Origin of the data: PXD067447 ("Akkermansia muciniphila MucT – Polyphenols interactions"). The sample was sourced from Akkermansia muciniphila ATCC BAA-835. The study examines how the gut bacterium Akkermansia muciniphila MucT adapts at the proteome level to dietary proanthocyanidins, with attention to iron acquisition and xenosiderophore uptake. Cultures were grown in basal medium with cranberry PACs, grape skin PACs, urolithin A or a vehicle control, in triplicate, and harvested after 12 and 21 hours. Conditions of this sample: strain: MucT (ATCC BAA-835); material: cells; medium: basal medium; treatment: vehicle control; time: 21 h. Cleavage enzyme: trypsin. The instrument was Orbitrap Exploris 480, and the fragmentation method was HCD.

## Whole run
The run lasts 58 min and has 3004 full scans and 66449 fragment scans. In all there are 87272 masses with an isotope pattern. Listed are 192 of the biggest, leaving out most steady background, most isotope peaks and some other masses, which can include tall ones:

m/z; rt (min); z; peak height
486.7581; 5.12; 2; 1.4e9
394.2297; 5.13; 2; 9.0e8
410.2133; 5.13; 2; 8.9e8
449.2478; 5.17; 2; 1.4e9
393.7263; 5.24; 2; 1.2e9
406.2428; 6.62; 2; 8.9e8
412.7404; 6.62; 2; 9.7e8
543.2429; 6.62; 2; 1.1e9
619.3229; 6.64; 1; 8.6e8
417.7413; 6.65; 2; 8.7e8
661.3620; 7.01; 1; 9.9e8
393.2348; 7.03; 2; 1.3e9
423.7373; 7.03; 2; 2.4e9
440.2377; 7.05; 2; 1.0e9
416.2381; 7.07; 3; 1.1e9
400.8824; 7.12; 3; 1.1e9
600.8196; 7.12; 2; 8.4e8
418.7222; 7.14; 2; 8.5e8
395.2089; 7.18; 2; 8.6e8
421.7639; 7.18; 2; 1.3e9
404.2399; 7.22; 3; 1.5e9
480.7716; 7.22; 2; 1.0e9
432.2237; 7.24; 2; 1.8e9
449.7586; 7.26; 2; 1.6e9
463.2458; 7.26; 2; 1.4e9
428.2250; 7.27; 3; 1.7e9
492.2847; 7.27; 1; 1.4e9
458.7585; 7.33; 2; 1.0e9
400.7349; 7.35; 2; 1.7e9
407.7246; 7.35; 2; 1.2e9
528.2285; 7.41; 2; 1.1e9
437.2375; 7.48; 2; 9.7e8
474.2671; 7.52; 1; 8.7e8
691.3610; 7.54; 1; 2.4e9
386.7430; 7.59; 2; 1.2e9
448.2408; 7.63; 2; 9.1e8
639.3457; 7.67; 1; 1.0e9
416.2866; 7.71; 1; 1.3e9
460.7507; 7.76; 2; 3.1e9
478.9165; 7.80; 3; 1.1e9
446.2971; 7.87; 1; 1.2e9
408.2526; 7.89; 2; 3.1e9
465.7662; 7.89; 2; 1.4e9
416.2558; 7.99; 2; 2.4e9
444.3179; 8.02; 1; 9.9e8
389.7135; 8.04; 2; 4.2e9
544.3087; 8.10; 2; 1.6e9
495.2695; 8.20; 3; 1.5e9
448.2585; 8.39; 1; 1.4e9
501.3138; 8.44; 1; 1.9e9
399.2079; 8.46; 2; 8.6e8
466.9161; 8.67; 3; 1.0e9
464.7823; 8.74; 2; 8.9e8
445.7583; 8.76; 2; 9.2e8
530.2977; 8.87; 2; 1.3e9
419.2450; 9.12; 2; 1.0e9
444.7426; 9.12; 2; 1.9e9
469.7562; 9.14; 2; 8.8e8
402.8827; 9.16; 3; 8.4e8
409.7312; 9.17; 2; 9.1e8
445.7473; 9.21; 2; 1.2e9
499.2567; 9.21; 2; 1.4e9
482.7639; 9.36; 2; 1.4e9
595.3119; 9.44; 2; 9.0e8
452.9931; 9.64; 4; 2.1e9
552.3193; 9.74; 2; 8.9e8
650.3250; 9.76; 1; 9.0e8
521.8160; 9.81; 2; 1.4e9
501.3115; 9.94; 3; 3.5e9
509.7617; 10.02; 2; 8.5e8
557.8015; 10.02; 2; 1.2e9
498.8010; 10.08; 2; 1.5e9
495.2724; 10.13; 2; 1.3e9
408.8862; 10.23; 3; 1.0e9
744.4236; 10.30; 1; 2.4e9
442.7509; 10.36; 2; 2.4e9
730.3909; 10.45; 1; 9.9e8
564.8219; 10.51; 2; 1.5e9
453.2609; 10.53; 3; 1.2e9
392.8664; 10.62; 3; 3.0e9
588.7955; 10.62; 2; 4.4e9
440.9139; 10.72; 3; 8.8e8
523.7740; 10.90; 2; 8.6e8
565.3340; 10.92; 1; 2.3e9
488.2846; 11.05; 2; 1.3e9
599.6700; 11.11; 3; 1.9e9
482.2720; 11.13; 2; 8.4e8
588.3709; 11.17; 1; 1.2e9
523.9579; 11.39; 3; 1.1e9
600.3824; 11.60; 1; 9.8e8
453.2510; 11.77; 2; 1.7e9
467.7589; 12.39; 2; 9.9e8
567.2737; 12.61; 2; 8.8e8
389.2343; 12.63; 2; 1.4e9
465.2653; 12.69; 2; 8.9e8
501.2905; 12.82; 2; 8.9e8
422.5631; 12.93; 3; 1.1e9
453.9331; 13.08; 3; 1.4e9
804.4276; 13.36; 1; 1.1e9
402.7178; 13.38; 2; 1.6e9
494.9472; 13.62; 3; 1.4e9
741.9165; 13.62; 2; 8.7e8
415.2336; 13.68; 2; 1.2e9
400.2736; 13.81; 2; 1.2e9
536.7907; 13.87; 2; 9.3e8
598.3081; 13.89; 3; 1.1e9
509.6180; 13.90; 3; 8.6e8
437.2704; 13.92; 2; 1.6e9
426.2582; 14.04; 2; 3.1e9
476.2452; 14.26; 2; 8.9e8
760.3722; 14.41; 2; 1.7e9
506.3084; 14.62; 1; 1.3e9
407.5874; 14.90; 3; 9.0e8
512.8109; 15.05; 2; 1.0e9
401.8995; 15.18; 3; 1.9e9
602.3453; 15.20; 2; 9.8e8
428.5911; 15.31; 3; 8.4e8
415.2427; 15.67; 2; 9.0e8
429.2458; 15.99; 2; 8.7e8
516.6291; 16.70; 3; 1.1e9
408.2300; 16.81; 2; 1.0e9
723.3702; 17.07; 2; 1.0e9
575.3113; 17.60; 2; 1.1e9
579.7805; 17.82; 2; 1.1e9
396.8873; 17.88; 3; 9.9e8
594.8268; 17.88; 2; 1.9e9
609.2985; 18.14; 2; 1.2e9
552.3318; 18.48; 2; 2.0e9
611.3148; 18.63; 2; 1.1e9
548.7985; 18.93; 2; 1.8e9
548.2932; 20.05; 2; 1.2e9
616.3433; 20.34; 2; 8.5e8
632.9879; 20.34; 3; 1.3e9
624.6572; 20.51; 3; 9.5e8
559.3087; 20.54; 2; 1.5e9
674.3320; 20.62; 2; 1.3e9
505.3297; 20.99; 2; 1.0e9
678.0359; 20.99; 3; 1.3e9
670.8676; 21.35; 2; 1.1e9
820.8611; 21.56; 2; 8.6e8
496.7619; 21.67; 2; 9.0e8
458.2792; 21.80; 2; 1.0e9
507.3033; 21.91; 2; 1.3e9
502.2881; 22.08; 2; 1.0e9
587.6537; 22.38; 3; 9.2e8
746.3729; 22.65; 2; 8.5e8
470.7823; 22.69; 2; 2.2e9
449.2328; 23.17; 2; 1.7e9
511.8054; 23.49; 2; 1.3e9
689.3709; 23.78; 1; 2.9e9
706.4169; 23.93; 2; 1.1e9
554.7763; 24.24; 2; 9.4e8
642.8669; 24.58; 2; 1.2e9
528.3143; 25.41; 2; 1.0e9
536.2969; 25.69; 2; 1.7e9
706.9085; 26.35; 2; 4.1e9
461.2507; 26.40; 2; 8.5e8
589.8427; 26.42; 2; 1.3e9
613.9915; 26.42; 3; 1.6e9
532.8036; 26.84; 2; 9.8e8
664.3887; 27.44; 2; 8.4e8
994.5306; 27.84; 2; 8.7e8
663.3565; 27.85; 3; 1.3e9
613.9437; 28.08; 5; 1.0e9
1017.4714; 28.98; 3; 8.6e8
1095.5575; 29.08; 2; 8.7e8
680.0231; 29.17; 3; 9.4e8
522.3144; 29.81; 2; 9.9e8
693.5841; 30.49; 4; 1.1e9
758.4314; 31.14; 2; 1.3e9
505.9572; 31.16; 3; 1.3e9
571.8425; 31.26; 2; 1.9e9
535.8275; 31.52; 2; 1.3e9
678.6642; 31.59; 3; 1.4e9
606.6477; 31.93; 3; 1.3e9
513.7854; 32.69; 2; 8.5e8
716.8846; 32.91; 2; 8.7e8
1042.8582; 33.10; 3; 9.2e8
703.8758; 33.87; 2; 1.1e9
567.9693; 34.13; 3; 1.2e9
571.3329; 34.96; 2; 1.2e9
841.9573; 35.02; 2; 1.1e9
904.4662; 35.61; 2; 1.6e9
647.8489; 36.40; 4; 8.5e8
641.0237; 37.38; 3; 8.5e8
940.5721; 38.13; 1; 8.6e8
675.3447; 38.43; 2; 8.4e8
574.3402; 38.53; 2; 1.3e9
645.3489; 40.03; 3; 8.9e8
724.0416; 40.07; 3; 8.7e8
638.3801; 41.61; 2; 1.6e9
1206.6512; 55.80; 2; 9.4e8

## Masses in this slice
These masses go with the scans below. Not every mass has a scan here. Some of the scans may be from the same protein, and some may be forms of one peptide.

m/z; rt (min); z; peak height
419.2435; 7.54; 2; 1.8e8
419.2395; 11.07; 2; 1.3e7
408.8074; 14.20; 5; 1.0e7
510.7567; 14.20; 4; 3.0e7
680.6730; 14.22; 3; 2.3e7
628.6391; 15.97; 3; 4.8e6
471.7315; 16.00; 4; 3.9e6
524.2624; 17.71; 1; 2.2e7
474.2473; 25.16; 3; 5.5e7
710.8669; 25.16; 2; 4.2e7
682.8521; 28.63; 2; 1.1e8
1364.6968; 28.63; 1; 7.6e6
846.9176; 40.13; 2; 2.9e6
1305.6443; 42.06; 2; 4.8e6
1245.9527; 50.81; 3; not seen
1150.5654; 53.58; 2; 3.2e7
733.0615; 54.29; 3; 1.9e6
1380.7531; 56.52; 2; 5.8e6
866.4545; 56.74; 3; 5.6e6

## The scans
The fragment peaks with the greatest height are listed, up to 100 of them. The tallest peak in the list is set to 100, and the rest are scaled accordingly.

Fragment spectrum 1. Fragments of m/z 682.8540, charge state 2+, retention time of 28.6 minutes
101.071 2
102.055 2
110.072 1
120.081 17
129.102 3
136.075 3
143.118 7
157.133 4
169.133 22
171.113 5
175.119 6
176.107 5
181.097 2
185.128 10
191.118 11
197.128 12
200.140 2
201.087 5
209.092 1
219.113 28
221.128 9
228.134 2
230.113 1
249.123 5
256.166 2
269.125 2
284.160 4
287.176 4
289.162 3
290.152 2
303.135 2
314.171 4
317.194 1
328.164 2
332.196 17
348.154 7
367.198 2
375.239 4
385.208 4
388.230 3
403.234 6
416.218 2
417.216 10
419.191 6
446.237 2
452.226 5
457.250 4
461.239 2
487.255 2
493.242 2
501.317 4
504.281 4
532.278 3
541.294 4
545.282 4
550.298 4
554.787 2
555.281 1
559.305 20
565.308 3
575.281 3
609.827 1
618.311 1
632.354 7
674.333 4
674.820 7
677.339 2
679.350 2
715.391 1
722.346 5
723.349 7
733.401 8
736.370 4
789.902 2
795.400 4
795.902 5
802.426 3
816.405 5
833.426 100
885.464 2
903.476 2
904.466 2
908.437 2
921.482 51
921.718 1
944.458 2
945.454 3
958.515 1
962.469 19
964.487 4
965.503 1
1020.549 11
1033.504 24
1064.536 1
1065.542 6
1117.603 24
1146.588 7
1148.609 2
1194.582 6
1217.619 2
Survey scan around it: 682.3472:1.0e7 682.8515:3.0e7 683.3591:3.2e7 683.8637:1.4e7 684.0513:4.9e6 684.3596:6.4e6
Candidate peptides:
1. FALAEPGNIYNR [very high]
From: O-acetylhomoserine/O-acetylserine sulfhydrylase (Amuc_2013, B2UP52)
Fragment ions: 833.43 -> y7; 219.11 -> b2; 1033.50 -> y9; 962.47 -> y8; 332.20 -> b3; 120.08 -> imm(F); 191.12 -> a2; 417.22 -> y7++; 185.13 -> int(AL); 1146.59 -> y10; 403.23 -> b4; 175.12 -> y1; 816.41 -> y7-NH3; 452.23 -> y3; 201.09 -> int(AE); 736.37 -> y6; 674.33 -> precursor-NH3++; 157.13 -> int(AL-CO); 385.21 -> int(ALAE); 314.17 -> int(LAE); 375.24 -> a4; 504.28 -> a5; 136.08 -> imm(Y); 289.16 -> y2; 565.31 -> y4; 945.45 -> y8-H2O isotope; 532.28 -> b5; 102.06 -> imm(E); 944.46 -> y8-H2O; 256.17 -> int(ALA); 679.35 -> y5; 200.14 -> int(NI-CO); 228.13 -> int(NI); 269.13 -> int(PGN); 1217.62 -> y11
Likely co-fragmented peptide: KNPVNPLIGSAGVSAVPMAAR, charge 3, m/z 683.72; its peaks: 317.19 -> y3; 545.28 -> y5; 715.39 -> y7; 802.43 -> y8; 958.52 -> y10

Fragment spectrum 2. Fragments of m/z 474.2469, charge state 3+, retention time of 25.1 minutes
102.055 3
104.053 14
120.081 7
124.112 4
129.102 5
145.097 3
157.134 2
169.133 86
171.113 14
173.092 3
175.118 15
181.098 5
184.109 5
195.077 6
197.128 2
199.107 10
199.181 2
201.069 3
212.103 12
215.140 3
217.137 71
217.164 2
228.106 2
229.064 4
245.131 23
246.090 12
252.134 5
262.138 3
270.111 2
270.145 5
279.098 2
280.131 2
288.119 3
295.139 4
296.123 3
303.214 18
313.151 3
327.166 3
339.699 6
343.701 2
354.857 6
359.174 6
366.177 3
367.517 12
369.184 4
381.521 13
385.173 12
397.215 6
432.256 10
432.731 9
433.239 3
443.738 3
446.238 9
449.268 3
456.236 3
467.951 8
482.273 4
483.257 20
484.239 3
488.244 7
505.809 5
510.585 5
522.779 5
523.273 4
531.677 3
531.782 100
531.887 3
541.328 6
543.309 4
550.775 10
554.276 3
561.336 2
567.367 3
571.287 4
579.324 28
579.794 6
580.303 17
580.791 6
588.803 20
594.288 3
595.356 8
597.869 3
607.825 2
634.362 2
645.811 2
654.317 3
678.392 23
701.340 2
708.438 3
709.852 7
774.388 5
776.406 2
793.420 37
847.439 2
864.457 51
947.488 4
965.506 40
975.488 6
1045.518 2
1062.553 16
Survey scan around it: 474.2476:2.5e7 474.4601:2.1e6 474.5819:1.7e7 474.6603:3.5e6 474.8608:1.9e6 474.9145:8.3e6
Candidate peptides:
1. LMNPTADVFEKR [very high]
From: O-acetylhomoserine/O-acetylserine sulfhydrylase (Amuc_2013, B2UP52)
Fragment ions: 531.78 -> y9++; 217.14 -> a2; 864.46 -> y7; 965.51 -> y8; 793.42 -> y6; 579.32 -> y4; 245.13 -> b2; 678.39 -> y5; 483.26 -> y8++; 588.80 -> y10++; 303.21 -> y2; 1062.55 -> y9; 175.12 -> y1; 171.11 -> int(PT-CO); 104.05 -> imm(M); 385.17 -> int(PTAD); 212.10 -> int(NP); 246.09 -> int(MN); 432.26 -> y3; 199.11 -> int(PT); 432.73 -> y7++; 120.08 -> imm(F); 354.86 -> y9+++; 339.70 -> y5++; 359.17 -> b3; 579.79 -> y10-H2O++; 397.22 -> y6++; 270.15 -> int(PTA); 181.10 -> int(PT-H2O); 522.78 -> y9-H2O++; 184.11 -> int(NP-CO); 252.13 -> int(PTA-H2O); 523.27 -> y9-NH3++; 947.49 -> y8-H2O; 295.14 -> int(NPT-H2O); 288.12 -> int(TAD); 313.15 -> int(NPT); 484.24 -> int(PTADV); 102.06 -> imm(E); 145.10 -> int(TA-CO); 654.32 -> y11++; 173.09 -> int(TA); 645.81 -> y11-NH3++

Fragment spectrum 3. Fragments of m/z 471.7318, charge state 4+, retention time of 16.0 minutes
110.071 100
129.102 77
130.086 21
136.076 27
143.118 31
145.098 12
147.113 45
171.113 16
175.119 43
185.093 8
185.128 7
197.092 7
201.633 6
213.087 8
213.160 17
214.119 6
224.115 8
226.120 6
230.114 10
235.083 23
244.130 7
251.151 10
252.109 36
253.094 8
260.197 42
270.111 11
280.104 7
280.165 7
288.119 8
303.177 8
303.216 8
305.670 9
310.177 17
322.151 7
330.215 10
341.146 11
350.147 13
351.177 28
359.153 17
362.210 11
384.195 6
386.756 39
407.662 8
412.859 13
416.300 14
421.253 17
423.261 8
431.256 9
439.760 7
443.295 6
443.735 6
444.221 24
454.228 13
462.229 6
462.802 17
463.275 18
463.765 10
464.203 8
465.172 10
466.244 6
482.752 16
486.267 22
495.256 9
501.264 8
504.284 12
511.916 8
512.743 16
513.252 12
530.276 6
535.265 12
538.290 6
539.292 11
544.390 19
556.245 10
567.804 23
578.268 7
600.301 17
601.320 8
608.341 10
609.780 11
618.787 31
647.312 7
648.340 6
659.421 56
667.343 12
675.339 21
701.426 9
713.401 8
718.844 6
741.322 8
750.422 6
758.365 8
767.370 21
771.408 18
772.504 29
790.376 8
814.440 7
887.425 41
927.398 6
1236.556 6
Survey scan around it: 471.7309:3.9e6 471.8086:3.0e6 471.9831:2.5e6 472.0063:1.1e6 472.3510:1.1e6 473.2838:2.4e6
Candidate peptides:
1. VNHPSLPDHPDHDLYK [very high]
From: O-acetylhomoserine/O-acetylserine sulfhydrylase (Amuc_2013, B2UP52)
Fragment ions: 110.07 -> imm(H); 129.10 -> y1-H2O; 147.11 -> y1; 887.43 -> y7; 618.79 -> y10++; 351.18 -> b3; 136.08 -> imm(Y); 444.22 -> y7++; 767.37 -> y13++; 130.09 -> y1-NH3; 675.34 -> y5; 310.18 -> y2; 512.74 -> y8++; 412.86 -> y10+++; 350.15 -> int(PDH); 535.27 -> b5; 609.78 -> y10-H2O++; 465.17 -> int(DHPD); 758.37 -> y13-H2O++; 741.32 -> int(PDHDLY); 511.92 -> y13+++; 790.38 -> y6; 423.26 -> y3; 197.09 -> b2-NH3; 322.15 -> int(HPS); 647.31 -> int(PSLPDH); 1236.56 -> y10; 214.12 -> b2; 718.84 -> y12++; 648.34 -> b6; 538.29 -> y4
Likely co-fragmented peptide: GLIDKLKR, charge 2, m/z 471.81; its peaks: 171.11 -> b2; 175.12 -> y1; 303.22 -> y2; 416.30 -> y3; 544.39 -> y4; 659.42 -> y5; 772.50 -> y6

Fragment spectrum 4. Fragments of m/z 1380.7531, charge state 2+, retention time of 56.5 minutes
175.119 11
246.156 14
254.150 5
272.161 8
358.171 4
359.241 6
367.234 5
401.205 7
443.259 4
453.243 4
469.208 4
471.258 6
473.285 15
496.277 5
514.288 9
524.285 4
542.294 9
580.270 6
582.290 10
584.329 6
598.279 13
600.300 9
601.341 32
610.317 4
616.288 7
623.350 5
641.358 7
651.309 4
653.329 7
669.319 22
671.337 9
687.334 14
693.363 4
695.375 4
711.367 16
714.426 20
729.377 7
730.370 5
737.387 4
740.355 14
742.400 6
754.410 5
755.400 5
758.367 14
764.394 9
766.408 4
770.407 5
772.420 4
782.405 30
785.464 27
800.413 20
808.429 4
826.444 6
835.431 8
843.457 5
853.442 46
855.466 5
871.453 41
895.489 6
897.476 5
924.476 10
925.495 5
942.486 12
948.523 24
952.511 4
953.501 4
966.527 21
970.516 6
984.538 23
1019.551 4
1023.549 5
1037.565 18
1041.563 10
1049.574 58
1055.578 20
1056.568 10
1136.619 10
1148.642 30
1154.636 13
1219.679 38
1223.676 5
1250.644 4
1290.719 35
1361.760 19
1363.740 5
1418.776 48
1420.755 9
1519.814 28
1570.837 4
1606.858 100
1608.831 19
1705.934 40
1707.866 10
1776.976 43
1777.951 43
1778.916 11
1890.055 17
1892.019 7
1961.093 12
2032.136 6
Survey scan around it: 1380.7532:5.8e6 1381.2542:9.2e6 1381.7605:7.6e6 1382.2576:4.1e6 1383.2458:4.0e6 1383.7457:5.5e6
Candidate peptides:
1. IASLEGGTAALAVSTGAAAVTYAIQNIAR [very high]
From: O-acetylhomoserine/O-acetylserine sulfhydrylase (Amuc_2013, B2UP52)
Fragment ions: 1606.86 -> y16; 1049.57 -> y9; 1418.78 -> y14; 853.44 -> b10-H2O; 1776.98 -> y18; 871.45 -> b10; 1705.93 -> y17; 1219.68 -> y11; 1290.72 -> y12; 601.34 -> y5; 1148.64 -> y10; 782.41 -> b9-H2O; 1519.81 -> y15; 785.46 -> y7; 948.52 -> y8; 984.54 -> b11; 966.53 -> b11-H2O; 714.43 -> y6; 800.41 -> b9; 1055.58 -> b12; 1361.76 -> y13; 1037.57 -> b12-H2O; 1890.06 -> y19; 711.37 -> b8-H2O; 473.29 -> y4; 246.16 -> y2; 1154.64 -> b13; 1961.09 -> y20; 175.12 -> y1; 1136.62 -> b13-H2O; 514.29 -> b5; 272.16 -> b3; 729.38 -> b8; 401.21 -> int(ASLE); 2032.14 -> y21; 359.24 -> y3; 843.46 -> a10; 254.15 -> b3-H2O; 367.23 -> b4-H2O; 1223.68 -> b14-H2O; 496.28 -> b5-H2O; 772.42 -> a9; 610.32 -> b7-H2O

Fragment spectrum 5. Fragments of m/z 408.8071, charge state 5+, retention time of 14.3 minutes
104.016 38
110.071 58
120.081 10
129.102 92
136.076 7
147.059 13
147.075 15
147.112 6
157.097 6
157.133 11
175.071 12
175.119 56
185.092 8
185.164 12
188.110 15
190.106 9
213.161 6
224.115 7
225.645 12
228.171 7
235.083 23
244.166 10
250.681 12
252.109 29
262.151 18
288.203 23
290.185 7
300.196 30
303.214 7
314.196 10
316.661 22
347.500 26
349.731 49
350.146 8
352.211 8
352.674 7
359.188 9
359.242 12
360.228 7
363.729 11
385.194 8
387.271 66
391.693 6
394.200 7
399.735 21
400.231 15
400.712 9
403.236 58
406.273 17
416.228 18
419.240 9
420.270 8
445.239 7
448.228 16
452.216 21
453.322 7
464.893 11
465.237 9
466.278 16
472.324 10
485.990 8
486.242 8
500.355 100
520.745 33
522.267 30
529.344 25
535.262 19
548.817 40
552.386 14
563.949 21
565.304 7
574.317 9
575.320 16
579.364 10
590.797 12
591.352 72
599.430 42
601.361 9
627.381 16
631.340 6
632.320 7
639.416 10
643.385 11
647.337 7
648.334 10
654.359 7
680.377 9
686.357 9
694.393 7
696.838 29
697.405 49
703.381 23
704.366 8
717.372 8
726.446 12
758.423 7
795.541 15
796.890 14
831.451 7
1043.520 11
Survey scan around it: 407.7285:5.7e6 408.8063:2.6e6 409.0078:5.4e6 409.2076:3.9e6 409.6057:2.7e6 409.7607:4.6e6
Against scan 3, this peptide measures about 156.10 Da heavier. The peaks in common include that scan's b5. Moved by the same mass: scan 3's y1 to 303.21 (y2 here), y2 to 466.28 (y3 here), y3 to 579.36 (y4 here), y4 to 694.39 (y5 here), y5 to 831.45 (y6 here).
Candidate peptides:
1. VNHPSLPDHPDHDLYKR [very high]
From: O-acetylhomoserine/O-acetylserine sulfhydrylase (Amuc_2013, B2UP52)
Fragment ions: 110.07 -> imm(H); 175.12 -> y1; 522.27 -> y8++; 696.84 -> y11++; 563.95 -> y14+++; 535.26 -> b5; 416.23 -> y6++; 448.23 -> b4; 466.28 -> y3; 796.89 -> y13++; 590.80 -> y9++; 464.89 -> y11+++; 1043.52 -> y8; 579.36 -> y4; 350.15 -> int(PDH); 290.19 -> y4++; 303.21 -> y2; 136.08 -> imm(Y); 831.45 -> y6; 394.20 -> y9+++; 694.39 -> y5
Likely co-fragmented peptide: SSKKPVVLVIR, charge 3, m/z 409.27; its peaks: 175.07 -> b2; 288.20 -> y2; 387.27 -> y3; 500.36 -> y4; 627.38 -> b6; 726.45 -> b7; 795.54 -> y7

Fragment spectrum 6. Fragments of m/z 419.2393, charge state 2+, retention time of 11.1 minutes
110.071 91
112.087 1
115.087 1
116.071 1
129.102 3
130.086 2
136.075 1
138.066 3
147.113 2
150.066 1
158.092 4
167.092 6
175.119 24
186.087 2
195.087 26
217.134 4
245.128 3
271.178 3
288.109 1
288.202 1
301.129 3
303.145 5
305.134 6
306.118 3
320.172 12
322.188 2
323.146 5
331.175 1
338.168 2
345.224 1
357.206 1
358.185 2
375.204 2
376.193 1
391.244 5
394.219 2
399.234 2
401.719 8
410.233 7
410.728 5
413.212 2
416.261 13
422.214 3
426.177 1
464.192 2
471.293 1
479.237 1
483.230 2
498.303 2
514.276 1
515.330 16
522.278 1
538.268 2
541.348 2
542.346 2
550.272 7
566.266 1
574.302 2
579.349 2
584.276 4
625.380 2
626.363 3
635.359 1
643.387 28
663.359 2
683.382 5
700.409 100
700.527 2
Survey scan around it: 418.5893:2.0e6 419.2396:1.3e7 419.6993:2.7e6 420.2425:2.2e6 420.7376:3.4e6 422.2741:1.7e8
Candidate peptides:
1. HVQNALR [high]
From: O-acetylhomoserine/O-acetylserine sulfhydrylase (Amuc_2013, B2UP52)
Fragment ions: 700.41 -> y6; 110.07 -> imm(H); 175.12 -> y1; 410.23 -> precursor-H2O++; 550.27 -> b5; 683.38 -> y6-NH3; 410.73 -> precursor-NH3++; 158.09 -> y1-NH3; 271.18 -> y2-NH3; 663.36 -> b6; 413.21 -> int(VQNA); 186.09 -> int(NA); 479.24 -> b4; 112.09 -> imm(R-NH3); 522.28 -> a5; 635.36 -> a6; 288.20 -> y2
Likely co-fragmented peptide: NRPDTVCPQVK, charge 3, m/z 419.55; its peaks: 147.11 -> y1; 471.29 -> y4; 483.23 -> b4; 574.30 -> y5; 584.28 -> b5

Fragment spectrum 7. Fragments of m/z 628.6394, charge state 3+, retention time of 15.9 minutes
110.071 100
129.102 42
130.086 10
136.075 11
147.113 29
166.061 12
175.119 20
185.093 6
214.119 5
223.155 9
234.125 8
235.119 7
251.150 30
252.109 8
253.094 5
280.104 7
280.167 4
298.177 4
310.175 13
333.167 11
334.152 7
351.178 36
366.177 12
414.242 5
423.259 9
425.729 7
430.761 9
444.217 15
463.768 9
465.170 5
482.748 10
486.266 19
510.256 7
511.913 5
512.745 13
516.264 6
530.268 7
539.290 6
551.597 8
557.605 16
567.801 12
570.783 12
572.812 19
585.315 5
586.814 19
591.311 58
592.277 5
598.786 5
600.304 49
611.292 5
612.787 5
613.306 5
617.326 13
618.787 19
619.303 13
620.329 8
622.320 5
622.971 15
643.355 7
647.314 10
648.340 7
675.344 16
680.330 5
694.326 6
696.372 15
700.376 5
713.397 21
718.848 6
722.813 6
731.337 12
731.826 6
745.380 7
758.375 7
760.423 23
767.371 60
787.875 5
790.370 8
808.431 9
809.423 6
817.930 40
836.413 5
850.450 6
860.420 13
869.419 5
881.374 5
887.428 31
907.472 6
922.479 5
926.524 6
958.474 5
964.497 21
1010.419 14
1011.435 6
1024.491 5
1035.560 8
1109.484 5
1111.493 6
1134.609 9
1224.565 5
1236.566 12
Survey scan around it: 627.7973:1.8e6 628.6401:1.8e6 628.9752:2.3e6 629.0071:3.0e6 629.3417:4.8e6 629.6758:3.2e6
Same neutral mass as scan 3, in a different charge state and at about the same time. Shared peaks include scan 3's y7, y7++, y8++, y10, y10++, y12++, y13++ and y13+++.
Candidate peptides:
1. VNHPSLPDHPDHDLYK [very high]
From: O-acetylhomoserine/O-acetylserine sulfhydrylase (Amuc_2013, B2UP52)
Fragment ions: 110.07 -> imm(H); 767.37 -> y13++; 129.10 -> y1-H2O; 351.18 -> b3; 887.43 -> y7; 147.11 -> y1; 618.79 -> y10++; 675.34 -> y5; 557.61 -> y14+++; 444.22 -> y7++; 622.97 -> precursor-NH3+++; 860.42 -> b8; 310.18 -> y2; 512.75 -> y8++; 1236.57 -> y10; 731.34 -> b13++; 136.08 -> imm(Y); 333.17 -> b3-H2O; 130.09 -> y1-NH3; 647.31 -> int(PSLPDH); 423.26 -> y3; 790.37 -> y6; 510.26 -> int(PSLPD); 334.15 -> b3-NH3; 648.34 -> b6; 758.38 -> y13-H2O++; 722.81 -> b13-NH3++; 718.85 -> y12++; 869.42 -> b15++; 214.12 -> b2; 511.91 -> y13+++; 787.88 -> b14++; 1024.49 -> y8; 465.17 -> int(DHPD); 280.17 -> int(PSL-H2O); 298.18 -> int(PSL)
Likely co-fragmented peptide: LHDKGSIGIGGHINPVDR, charge 3, m/z 629.01; its peaks: 175.12 -> y1; 251.15 -> b2; 366.18 -> b3; 486.27 -> y4; 713.40 -> y6; 808.43 -> b8; 850.45 -> y7; 907.47 -> y8; 964.50 -> y9; 1035.56 -> b11; 1134.61 -> y11

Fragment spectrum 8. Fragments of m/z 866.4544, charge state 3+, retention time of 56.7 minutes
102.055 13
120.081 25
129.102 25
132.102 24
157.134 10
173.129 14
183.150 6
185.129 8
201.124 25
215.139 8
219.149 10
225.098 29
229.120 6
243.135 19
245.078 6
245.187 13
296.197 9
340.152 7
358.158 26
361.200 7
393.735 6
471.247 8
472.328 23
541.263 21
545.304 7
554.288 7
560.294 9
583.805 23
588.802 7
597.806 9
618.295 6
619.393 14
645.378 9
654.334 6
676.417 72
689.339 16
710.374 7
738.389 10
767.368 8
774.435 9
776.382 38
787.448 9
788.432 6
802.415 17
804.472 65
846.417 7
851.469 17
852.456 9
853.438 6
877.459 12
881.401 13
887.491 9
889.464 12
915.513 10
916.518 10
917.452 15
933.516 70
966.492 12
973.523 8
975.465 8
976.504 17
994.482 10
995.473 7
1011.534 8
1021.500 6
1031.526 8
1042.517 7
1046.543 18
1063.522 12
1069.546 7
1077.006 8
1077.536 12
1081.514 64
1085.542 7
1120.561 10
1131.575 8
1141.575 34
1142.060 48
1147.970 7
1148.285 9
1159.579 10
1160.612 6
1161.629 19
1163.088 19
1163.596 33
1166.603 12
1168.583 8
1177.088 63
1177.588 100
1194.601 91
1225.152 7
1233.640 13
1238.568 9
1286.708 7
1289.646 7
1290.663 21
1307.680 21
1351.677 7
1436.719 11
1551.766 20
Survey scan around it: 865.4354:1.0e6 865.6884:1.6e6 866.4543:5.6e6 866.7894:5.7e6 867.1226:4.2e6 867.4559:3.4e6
Candidate peptides:
1. LSIGTEHIDDILEDLEQGFRAIL [very high]
From: O-acetylhomoserine/O-acetylserine sulfhydrylase (Amuc_2013, B2UP52)
Fragment ions: 1177.59 -> b21++ isotope; 1194.60 -> b11; 676.42 -> y6; 933.52 -> y8; 804.47 -> y7; 1081.51 -> b10; 1177.09 -> b21++; 776.38 -> b14++; 1141.58 -> b20++; 201.12 -> b2; 120.08 -> imm(F); 132.10 -> y1; 472.33 -> y4; 1290.66 -> y11; 541.26 -> b10++; 1307.68 -> b12; 1551.77 -> b14; 243.14 -> int(LE); 1161.63 -> y10; 851.47 -> b8; 619.39 -> y5; 173.13 -> a2; 102.06 -> imm(E); 245.19 -> y2; 1233.64 -> b22++; 966.49 -> b9; 1063.52 -> b19++; 1166.60 -> a11; 1436.72 -> b13; 916.52 -> y8-H2O isotope; 157.13 -> int(AI-CO); 915.51 -> y8-H2O; 738.39 -> b7; 296.20 -> b3-H2O; 597.81 -> b11++; 787.45 -> y7-NH3; 471.25 -> int(DILE); 185.13 -> int(AI); 215.14 -> int(LE-CO); 1168.58 -> b21-NH3++; 767.37 -> b14-H2O++; 361.20 -> int(GFR); 588.80 -> b11-H2O++; 654.33 -> b12++; 245.08 -> int(ED); 229.12 -> int(ID)

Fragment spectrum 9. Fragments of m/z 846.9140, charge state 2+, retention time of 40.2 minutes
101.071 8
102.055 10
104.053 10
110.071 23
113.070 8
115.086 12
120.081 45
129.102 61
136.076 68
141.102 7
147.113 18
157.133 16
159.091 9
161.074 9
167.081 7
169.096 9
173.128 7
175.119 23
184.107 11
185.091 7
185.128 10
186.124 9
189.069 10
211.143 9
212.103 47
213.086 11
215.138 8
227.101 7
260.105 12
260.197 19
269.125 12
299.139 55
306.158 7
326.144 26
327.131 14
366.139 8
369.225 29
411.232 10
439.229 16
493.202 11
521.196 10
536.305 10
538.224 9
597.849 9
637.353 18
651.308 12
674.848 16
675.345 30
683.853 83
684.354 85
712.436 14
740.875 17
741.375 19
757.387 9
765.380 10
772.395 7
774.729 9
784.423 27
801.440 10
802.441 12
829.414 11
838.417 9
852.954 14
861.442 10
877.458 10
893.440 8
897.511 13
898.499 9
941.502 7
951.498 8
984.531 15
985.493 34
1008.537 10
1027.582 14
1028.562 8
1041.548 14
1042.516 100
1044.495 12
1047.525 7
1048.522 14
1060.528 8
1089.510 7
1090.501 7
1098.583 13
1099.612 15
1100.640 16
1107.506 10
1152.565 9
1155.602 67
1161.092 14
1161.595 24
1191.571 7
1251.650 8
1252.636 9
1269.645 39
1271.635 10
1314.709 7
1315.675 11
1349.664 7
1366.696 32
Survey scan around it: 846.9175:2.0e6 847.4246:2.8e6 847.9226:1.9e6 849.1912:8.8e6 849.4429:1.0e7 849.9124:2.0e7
Candidate peptides:
1. YYPNGGGSIFTFEIK [very high]
From: O-acetylhomoserine/O-acetylserine sulfhydrylase (Amuc_2013, B2UP52)
Fragment ions: 684.35 -> y13++ isotope; 683.85 -> y13++; 136.08 -> imm(Y); 1155.60 -> y11; 129.10 -> y1-H2O; 299.14 -> a2; 120.08 -> imm(F); 1269.65 -> y12; 1366.70 -> y13; 675.35 -> y13-NH3++; 784.42 -> y6; 326.14 -> int(PNGG); 260.20 -> y2; 147.11 -> y1; 637.35 -> y5; 674.85 -> y13-H2O++; 984.53 -> y8; 327.13 -> b2; 1041.55 -> y9; 1098.58 -> y10; 897.51 -> y7; 269.13 -> int(PNG); 536.31 -> y4; 102.06 -> imm(E); 521.20 -> b4-NH3; 765.38 -> y14++; 1252.64 -> y12-NH3; 538.22 -> b4; 1251.65 -> y12-H2O; 1349.66 -> y13-NH3

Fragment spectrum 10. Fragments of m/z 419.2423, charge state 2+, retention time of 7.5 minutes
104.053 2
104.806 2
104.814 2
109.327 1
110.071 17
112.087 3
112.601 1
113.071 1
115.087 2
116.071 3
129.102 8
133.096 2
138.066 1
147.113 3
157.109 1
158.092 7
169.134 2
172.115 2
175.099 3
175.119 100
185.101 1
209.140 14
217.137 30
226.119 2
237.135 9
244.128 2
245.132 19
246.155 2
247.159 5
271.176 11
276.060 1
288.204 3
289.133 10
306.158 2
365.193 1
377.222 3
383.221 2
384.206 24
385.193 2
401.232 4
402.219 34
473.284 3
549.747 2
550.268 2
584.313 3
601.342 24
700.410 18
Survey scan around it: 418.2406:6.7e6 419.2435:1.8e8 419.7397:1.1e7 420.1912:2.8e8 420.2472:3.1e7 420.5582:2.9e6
The same precursor as scan 6, but 4 min earlier. Recurring here: that scan's b5, y1, y2 and y6.
Candidate peptides:
1. HVQNALR [high]
From: O-acetylhomoserine/O-acetylserine sulfhydrylase (Amuc_2013, B2UP52)
Fragment ions: 175.12 -> y1; 601.34 -> y5; 700.41 -> y6; 110.07 -> imm(H); 209.14 -> a2; 271.18 -> y2-NH3; 237.14 -> b2; 158.09 -> y1-NH3; 584.31 -> y5-NH3; 473.28 -> y4; 288.20 -> y2; 112.09 -> imm(R-NH3); 550.27 -> b5; 365.19 -> b3; 157.11 -> y1-H2O

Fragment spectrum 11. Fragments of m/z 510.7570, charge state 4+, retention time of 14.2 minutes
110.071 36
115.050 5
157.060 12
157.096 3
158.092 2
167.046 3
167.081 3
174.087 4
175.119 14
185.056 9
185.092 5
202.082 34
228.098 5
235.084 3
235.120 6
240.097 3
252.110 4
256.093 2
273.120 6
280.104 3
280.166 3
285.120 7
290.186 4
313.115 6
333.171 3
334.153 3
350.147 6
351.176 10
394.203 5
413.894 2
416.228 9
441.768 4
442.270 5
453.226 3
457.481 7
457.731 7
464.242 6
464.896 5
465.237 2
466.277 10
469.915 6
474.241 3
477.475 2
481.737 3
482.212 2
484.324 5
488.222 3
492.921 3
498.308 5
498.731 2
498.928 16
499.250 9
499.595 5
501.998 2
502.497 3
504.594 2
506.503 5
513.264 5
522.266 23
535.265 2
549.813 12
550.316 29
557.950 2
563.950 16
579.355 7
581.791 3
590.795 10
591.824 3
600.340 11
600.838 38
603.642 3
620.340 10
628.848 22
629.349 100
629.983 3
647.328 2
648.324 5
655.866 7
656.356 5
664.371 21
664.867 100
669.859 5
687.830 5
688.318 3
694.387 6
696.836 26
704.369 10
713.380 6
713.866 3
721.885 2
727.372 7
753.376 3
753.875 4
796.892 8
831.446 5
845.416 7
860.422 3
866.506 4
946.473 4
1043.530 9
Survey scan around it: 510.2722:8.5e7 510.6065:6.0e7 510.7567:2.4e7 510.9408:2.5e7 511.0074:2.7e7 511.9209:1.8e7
The same neutral mass as scan 5, in a different charge state and at about the same time. Recurring here: scan 5's y8, y8++, y9++, y9+++, y11++, y11+++, y13++ and y14+++.
Candidate peptides:
1. VNHPSLPDHPDHDLYKR [very high]
From: O-acetylhomoserine/O-acetylserine sulfhydrylase (Amuc_2013, B2UP52)
Fragment ions: 110.07 -> imm(H); 696.84 -> y11++; 522.27 -> y8++; 563.95 -> y14+++; 175.12 -> y1; 466.28 -> y3; 590.80 -> y9++; 351.18 -> b3; 499.25 -> b9++; 416.23 -> y6++; 1043.53 -> y8; 796.89 -> y13++; 845.42 -> y14++; 457.73 -> y15++++ isotope; 457.48 -> y15++++; 579.36 -> y4; 694.39 -> y5; 350.15 -> int(PDH); 506.50 -> precursor-NH3++++; 394.20 -> y9+++; 464.90 -> y11+++; 831.45 -> y6; 513.26 -> y8-H2O++; 687.83 -> y11-H2O++; 753.88 -> y12++ isotope; 290.19 -> y4++; 946.47 -> y7; 860.42 -> b8; 581.79 -> y9-H2O++; 688.32 -> y11-NH3++; 334.15 -> b3-NH3; 753.38 -> y12++; 333.17 -> b9+++; 535.27 -> b5; 158.09 -> y1-NH3

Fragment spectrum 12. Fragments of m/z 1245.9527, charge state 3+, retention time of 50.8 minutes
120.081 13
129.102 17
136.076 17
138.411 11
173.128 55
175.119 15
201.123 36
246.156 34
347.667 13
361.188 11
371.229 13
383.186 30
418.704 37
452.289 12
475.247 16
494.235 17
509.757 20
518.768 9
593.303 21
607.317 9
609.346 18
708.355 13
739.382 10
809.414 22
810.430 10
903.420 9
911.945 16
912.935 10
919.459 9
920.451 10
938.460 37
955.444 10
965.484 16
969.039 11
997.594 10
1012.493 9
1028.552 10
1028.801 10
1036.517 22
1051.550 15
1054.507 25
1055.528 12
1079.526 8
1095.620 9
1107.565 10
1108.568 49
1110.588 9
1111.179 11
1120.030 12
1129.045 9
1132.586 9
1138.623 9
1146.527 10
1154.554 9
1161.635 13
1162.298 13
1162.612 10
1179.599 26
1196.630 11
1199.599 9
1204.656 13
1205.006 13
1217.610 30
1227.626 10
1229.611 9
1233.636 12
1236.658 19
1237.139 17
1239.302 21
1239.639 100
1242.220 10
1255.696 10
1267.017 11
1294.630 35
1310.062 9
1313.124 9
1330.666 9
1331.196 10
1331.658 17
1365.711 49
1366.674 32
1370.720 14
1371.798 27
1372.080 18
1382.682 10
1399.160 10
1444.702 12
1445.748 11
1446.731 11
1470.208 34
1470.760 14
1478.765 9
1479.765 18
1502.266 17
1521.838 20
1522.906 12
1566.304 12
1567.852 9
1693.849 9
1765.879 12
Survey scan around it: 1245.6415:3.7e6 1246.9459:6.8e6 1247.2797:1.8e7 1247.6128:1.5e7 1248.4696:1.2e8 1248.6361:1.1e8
Candidate peptides:
1. AGDHIVSSSTVYGGTYNLFANTLADAGIETTFVDAR with an M+2 precursor [moderate]
2. AGDHIVSSSTVYGGTYNLFAN(deam)TLADAGIETTFVDAR with an M+1 precursor [very low]
From: O-acetylhomoserine/O-acetylserine sulfhydrylase (Amuc_2013, B2UP52)
Fragment ions (first sequence): 1108.57 -> y10; 938.46 -> y8; 418.70 -> b9-H2O++; 1294.63 -> y12; 246.16 -> y2; 1179.60 -> y11; 1054.51 -> b11; 1036.52 -> b11-H2O; 809.41 -> y7; 593.30 -> b6; 1479.77 -> y14 isotope; 136.08 -> imm(Y); 494.24 -> b5; 1331.66 -> y25-H2O++; 911.95 -> b18++; 1051.55 -> y9; 175.12 -> y1; 708.36 -> y6; 120.08 -> imm(F); 1120.03 -> b22-NH3++; 361.19 -> y3; 920.45 -> y8-H2O; 955.44 -> b10; 607.32 -> y5; 1478.77 -> y14; 1693.85 -> y16; 1012.49 -> b20-NH3++; 903.42 -> b18-NH3++

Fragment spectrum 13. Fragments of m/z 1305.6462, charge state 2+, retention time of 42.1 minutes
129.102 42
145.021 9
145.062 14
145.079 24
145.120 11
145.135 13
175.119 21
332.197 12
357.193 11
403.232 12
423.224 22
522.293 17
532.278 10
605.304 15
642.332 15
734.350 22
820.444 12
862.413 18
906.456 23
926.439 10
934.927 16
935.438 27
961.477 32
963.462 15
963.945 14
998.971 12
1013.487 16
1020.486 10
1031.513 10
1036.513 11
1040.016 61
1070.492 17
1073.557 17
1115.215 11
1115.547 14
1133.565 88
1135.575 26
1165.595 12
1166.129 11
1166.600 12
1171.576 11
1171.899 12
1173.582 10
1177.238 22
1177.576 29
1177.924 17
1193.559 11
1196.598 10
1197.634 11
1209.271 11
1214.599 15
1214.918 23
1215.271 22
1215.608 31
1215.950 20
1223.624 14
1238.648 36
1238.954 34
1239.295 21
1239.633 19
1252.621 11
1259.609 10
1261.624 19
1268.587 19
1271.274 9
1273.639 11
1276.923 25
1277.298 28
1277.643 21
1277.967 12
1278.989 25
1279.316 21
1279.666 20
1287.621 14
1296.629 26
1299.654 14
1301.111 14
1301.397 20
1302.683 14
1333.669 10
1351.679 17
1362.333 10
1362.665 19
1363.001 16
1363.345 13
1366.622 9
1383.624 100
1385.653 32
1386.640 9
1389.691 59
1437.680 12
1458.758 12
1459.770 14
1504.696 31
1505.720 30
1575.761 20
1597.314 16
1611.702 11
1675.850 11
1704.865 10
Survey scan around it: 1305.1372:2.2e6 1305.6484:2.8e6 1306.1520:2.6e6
Compared with scan 1, this peptide measures about 1245.58 Da heavier. The peaks in common include scan 1's b3, b4 and b5. Shifted by that mass, divided by the ion's charge: scan 1's y7++ to 1040.02 (y18++ here).
Candidate peptides:
1. FALAEPGNIYNRLMNPTADVFEK [high]
From: O-acetylhomoserine/O-acetylserine sulfhydrylase (Amuc_2013, B2UP52)
Fragment ions: 1040.02 -> y18++; 129.10 -> y1-H2O; 906.46 -> y8; 423.22 -> y3; 522.29 -> y4; 1459.77 -> b13; 403.23 -> b4; 332.20 -> b3; 1036.51 -> b19-NH3++; 1704.87 -> b15; 1196.60 -> y21++; 1031.51 -> y18-NH3++; 532.28 -> b5

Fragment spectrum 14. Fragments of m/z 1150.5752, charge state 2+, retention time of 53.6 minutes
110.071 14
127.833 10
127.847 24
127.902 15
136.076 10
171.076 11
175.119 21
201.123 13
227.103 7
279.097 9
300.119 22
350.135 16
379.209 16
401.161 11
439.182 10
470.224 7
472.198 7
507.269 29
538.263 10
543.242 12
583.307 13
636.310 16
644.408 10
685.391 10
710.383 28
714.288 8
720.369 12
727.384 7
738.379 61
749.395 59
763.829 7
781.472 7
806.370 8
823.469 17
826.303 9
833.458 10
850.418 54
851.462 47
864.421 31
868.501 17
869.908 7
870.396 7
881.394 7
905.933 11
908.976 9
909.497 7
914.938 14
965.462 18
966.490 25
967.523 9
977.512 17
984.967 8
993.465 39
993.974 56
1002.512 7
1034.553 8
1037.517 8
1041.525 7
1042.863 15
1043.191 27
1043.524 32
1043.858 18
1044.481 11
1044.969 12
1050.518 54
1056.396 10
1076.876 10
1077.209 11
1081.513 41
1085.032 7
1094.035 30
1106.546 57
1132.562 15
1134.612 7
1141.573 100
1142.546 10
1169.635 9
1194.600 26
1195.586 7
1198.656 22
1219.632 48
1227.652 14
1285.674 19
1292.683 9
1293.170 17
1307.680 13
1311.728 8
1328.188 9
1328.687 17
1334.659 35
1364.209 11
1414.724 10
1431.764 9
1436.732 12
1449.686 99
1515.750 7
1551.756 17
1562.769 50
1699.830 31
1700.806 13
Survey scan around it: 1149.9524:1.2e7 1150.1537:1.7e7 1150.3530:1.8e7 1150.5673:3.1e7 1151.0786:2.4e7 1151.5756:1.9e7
Relative to scan 8, this peptide measures about 297.21 Da lighter. The peaks in common include that scan's b7, b8, b9, b10, b11, b12, b13 and b14. Shifted by that mass: scan 8's y4 to 175.12 (y1 here), y6 to 379.21 (y3 here), y7 to 507.27 (y4 here), y8 to 636.31 (y5 here), y10 to 864.42 (y7 here).
Candidate peptides:
1. LSIGTEHIDDILEDLEQGFR [very high]
From: O-acetylhomoserine/O-acetylserine sulfhydrylase (Amuc_2013, B2UP52)
Fragment ions: 1141.57 -> precursor-H2O++; 1449.69 -> y12; 738.38 -> b7; 749.40 -> y6; 1106.55 -> y9; 993.97 -> y17++; 1050.52 -> y18++; 850.42 -> y14++; 1562.77 -> y13; 1219.63 -> y10; 851.46 -> b8; 1081.51 -> b10; 993.47 -> y8; 1334.66 -> y11; 864.42 -> y7; 1699.83 -> y14; 1094.04 -> y19++; 507.27 -> y4; 710.38 -> a7; 1194.60 -> b11; 966.49 -> b9; 175.12 -> y1; 965.46 -> y16++; 823.47 -> a8; 1551.76 -> b14; 379.21 -> y3; 636.31 -> y5; 110.07 -> imm(H); 914.94 -> y15++; 1307.68 -> b12; 201.12 -> b2; 583.31 -> b6-H2O; 720.37 -> b7-H2O; 1436.73 -> b13; 905.93 -> y15-H2O++; 833.46 -> b8-H2O; 984.97 -> y17-H2O++; 1085.03 -> y19-H2O++

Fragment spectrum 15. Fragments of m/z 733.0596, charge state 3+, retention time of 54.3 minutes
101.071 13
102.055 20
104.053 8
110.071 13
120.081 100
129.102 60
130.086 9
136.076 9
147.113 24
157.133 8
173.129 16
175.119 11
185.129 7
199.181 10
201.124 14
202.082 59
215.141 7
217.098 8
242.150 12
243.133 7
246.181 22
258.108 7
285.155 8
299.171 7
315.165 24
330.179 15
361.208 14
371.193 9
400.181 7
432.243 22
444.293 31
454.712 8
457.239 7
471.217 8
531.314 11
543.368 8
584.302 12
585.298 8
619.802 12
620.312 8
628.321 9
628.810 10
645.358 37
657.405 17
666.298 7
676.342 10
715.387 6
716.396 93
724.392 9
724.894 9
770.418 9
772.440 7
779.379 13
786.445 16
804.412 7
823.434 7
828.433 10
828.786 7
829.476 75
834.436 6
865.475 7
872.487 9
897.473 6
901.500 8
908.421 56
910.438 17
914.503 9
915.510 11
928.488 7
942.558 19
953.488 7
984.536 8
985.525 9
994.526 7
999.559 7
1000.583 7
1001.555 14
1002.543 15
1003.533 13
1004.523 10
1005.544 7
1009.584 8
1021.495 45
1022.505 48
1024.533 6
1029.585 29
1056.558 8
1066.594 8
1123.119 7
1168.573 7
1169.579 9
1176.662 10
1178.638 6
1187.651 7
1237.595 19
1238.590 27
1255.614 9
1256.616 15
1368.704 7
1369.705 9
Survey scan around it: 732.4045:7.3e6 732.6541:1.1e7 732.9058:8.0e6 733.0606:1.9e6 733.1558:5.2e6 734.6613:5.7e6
Candidate peptides:
1. KFC(pam)ESLELFSLLANVADVK [moderate]
From: O-acetylhomoserine/O-acetylserine sulfhydrylase (Amuc_2013, B2UP52), if the peptide is right
Fragment ions: 120.08 -> imm(F); 716.40 -> y7; 829.48 -> y8; 129.10 -> y1-H2O; 908.42 -> b7; 1022.51 -> b8 isotope; 1021.50 -> b8; 645.36 -> y6; 1029.59 -> y10; 1238.59 -> b10-NH3; 147.11 -> y1; 246.18 -> y2; 432.24 -> y4; 102.06 -> imm(E); 942.56 -> y9; 1237.60 -> b10-H2O; 173.13 -> int(SL-CO); 201.12 -> int(SL); 361.21 -> y3; 779.38 -> b6; 619.80 -> b10-NH3++; 531.31 -> y5; 1176.66 -> y11; 676.34 -> b11-NH3++; 628.32 -> y6-NH3; 130.09 -> y1-NH3; 1255.61 -> b10; 1169.58 -> b9 isotope; 1369.71 -> b11 isotope; 285.16 -> int(ANV); 454.71 -> b7++; 217.10 -> b3-NH3++; 157.13 -> int(LA-CO); 1168.57 -> b9; 243.13 -> int(LE); 400.18 -> int(NVAD); 1368.70 -> b11; 666.30 -> b5; 299.17 -> int(LAN); 185.13 -> int(LA); 865.48 -> y16-H2O++; 215.14 -> int(LE-CO)

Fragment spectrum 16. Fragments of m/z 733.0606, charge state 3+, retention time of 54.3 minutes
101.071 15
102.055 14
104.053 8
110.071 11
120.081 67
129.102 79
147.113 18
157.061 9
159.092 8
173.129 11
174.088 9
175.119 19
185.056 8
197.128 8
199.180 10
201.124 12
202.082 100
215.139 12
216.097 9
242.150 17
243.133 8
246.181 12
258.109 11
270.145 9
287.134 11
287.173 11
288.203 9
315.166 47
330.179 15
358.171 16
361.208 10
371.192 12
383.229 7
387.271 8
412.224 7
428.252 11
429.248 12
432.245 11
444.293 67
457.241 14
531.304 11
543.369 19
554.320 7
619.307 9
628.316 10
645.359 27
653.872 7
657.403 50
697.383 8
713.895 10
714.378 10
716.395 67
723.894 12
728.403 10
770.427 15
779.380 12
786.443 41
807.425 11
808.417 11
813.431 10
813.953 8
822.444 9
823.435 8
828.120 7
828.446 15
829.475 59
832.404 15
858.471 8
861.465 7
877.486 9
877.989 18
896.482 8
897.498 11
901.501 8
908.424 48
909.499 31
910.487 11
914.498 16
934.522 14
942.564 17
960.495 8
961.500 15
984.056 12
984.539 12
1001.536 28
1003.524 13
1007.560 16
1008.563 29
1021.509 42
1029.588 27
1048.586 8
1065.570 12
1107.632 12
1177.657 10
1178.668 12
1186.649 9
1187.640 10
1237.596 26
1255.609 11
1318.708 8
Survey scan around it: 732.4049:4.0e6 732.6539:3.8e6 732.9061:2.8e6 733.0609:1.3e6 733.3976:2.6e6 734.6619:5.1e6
Candidate peptides:
1. KFC(pam)ESLELFSLLANVADVK [moderate]
From: O-acetylhomoserine/O-acetylserine sulfhydrylase (Amuc_2013, B2UP52), if the peptide is right
Fragment ions: 129.10 -> y1-H2O; 120.08 -> imm(F); 716.40 -> y7; 829.48 -> y8; 908.42 -> b7; 1021.51 -> b8; 1029.59 -> y10; 645.36 -> y6; 1237.60 -> b10-H2O; 147.11 -> y1; 942.56 -> y9; 961.50 -> y17++; 102.06 -> imm(E); 246.18 -> y2; 779.38 -> b6; 531.30 -> y5; 432.25 -> y4; 1255.61 -> b10; 628.32 -> b10++; 361.21 -> y3; 619.31 -> b10-H2O++

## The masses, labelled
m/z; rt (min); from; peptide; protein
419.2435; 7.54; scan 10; HVQNALR; O-acetylhomoserine/O-acetylserine sulfhydrylase (B2UP52)
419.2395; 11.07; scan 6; HVQNALR; O-acetylhomoserine/O-acetylserine sulfhydrylase (B2UP52)
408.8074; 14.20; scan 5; VNHPSLPDHPDHDLYKR; O-acetylhomoserine/O-acetylserine sulfhydrylase (B2UP52)
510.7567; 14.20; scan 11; VNHPSLPDHPDHDLYKR; O-acetylhomoserine/O-acetylserine sulfhydrylase (B2UP52)
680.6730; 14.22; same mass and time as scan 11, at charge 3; VNHPSLPDHPDHDLYKR; O-acetylhomoserine/O-acetylserine sulfhydrylase (B2UP52)
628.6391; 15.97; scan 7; VNHPSLPDHPDHDLYK; O-acetylhomoserine/O-acetylserine sulfhydrylase (B2UP52)
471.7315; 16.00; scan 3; VNHPSLPDHPDHDLYK; O-acetylhomoserine/O-acetylserine sulfhydrylase (B2UP52)
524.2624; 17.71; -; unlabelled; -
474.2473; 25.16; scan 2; LMNPTADVFEKR; O-acetylhomoserine/O-acetylserine sulfhydrylase (B2UP52)
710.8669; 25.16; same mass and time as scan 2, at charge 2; LMNPTADVFEKR; O-acetylhomoserine/O-acetylserine sulfhydrylase (B2UP52)
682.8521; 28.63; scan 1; FALAEPGNIYNR; O-acetylhomoserine/O-acetylserine sulfhydrylase (B2UP52)
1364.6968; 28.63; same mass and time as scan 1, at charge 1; FALAEPGNIYNR; O-acetylhomoserine/O-acetylserine sulfhydrylase (B2UP52)
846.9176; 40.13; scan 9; YYPNGGGSIFTFEIK; O-acetylhomoserine/O-acetylserine sulfhydrylase (B2UP52)
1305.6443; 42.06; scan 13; FALAEPGNIYNRLMNPTADVFEK; O-acetylhomoserine/O-acetylserine sulfhydrylase (B2UP52)
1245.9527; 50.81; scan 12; AGDHIVSSSTVYGGTYNLFANTLADAGIETTFVDAR with an M+2 precursor (uncertain); O-acetylhomoserine/O-acetylserine sulfhydrylase (B2UP52)
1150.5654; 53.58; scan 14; LSIGTEHIDDILEDLEQGFR; O-acetylhomoserine/O-acetylserine sulfhydrylase (B2UP52)
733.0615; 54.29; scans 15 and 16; KFC(pam)ESLELFSLLANVADVK (uncertain); O-acetylhomoserine/O-acetylserine sulfhydrylase (B2UP52), if the peptide is right
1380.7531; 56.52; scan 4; IASLEGGTAALAVSTGAAAVTYAIQNIAR; O-acetylhomoserine/O-acetylserine sulfhydrylase (B2UP52)
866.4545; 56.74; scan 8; LSIGTEHIDDILEDLEQGFRAIL; O-acetylhomoserine/O-acetylserine sulfhydrylase (B2UP52)

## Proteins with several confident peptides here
- Scans 1, 2, 3, 4, 5, 6, 7, 8, 9, 10, 11, 12, 13 and 14: 11 peptides of O-acetylhomoserine/O-acetylserine sulfhydrylase (Amuc_2013, B2UP52). These scans cover residues 48-136, 298-304, 318-349 and 406-428 of its 428 residues. Scans 15 and 16 may belong here too.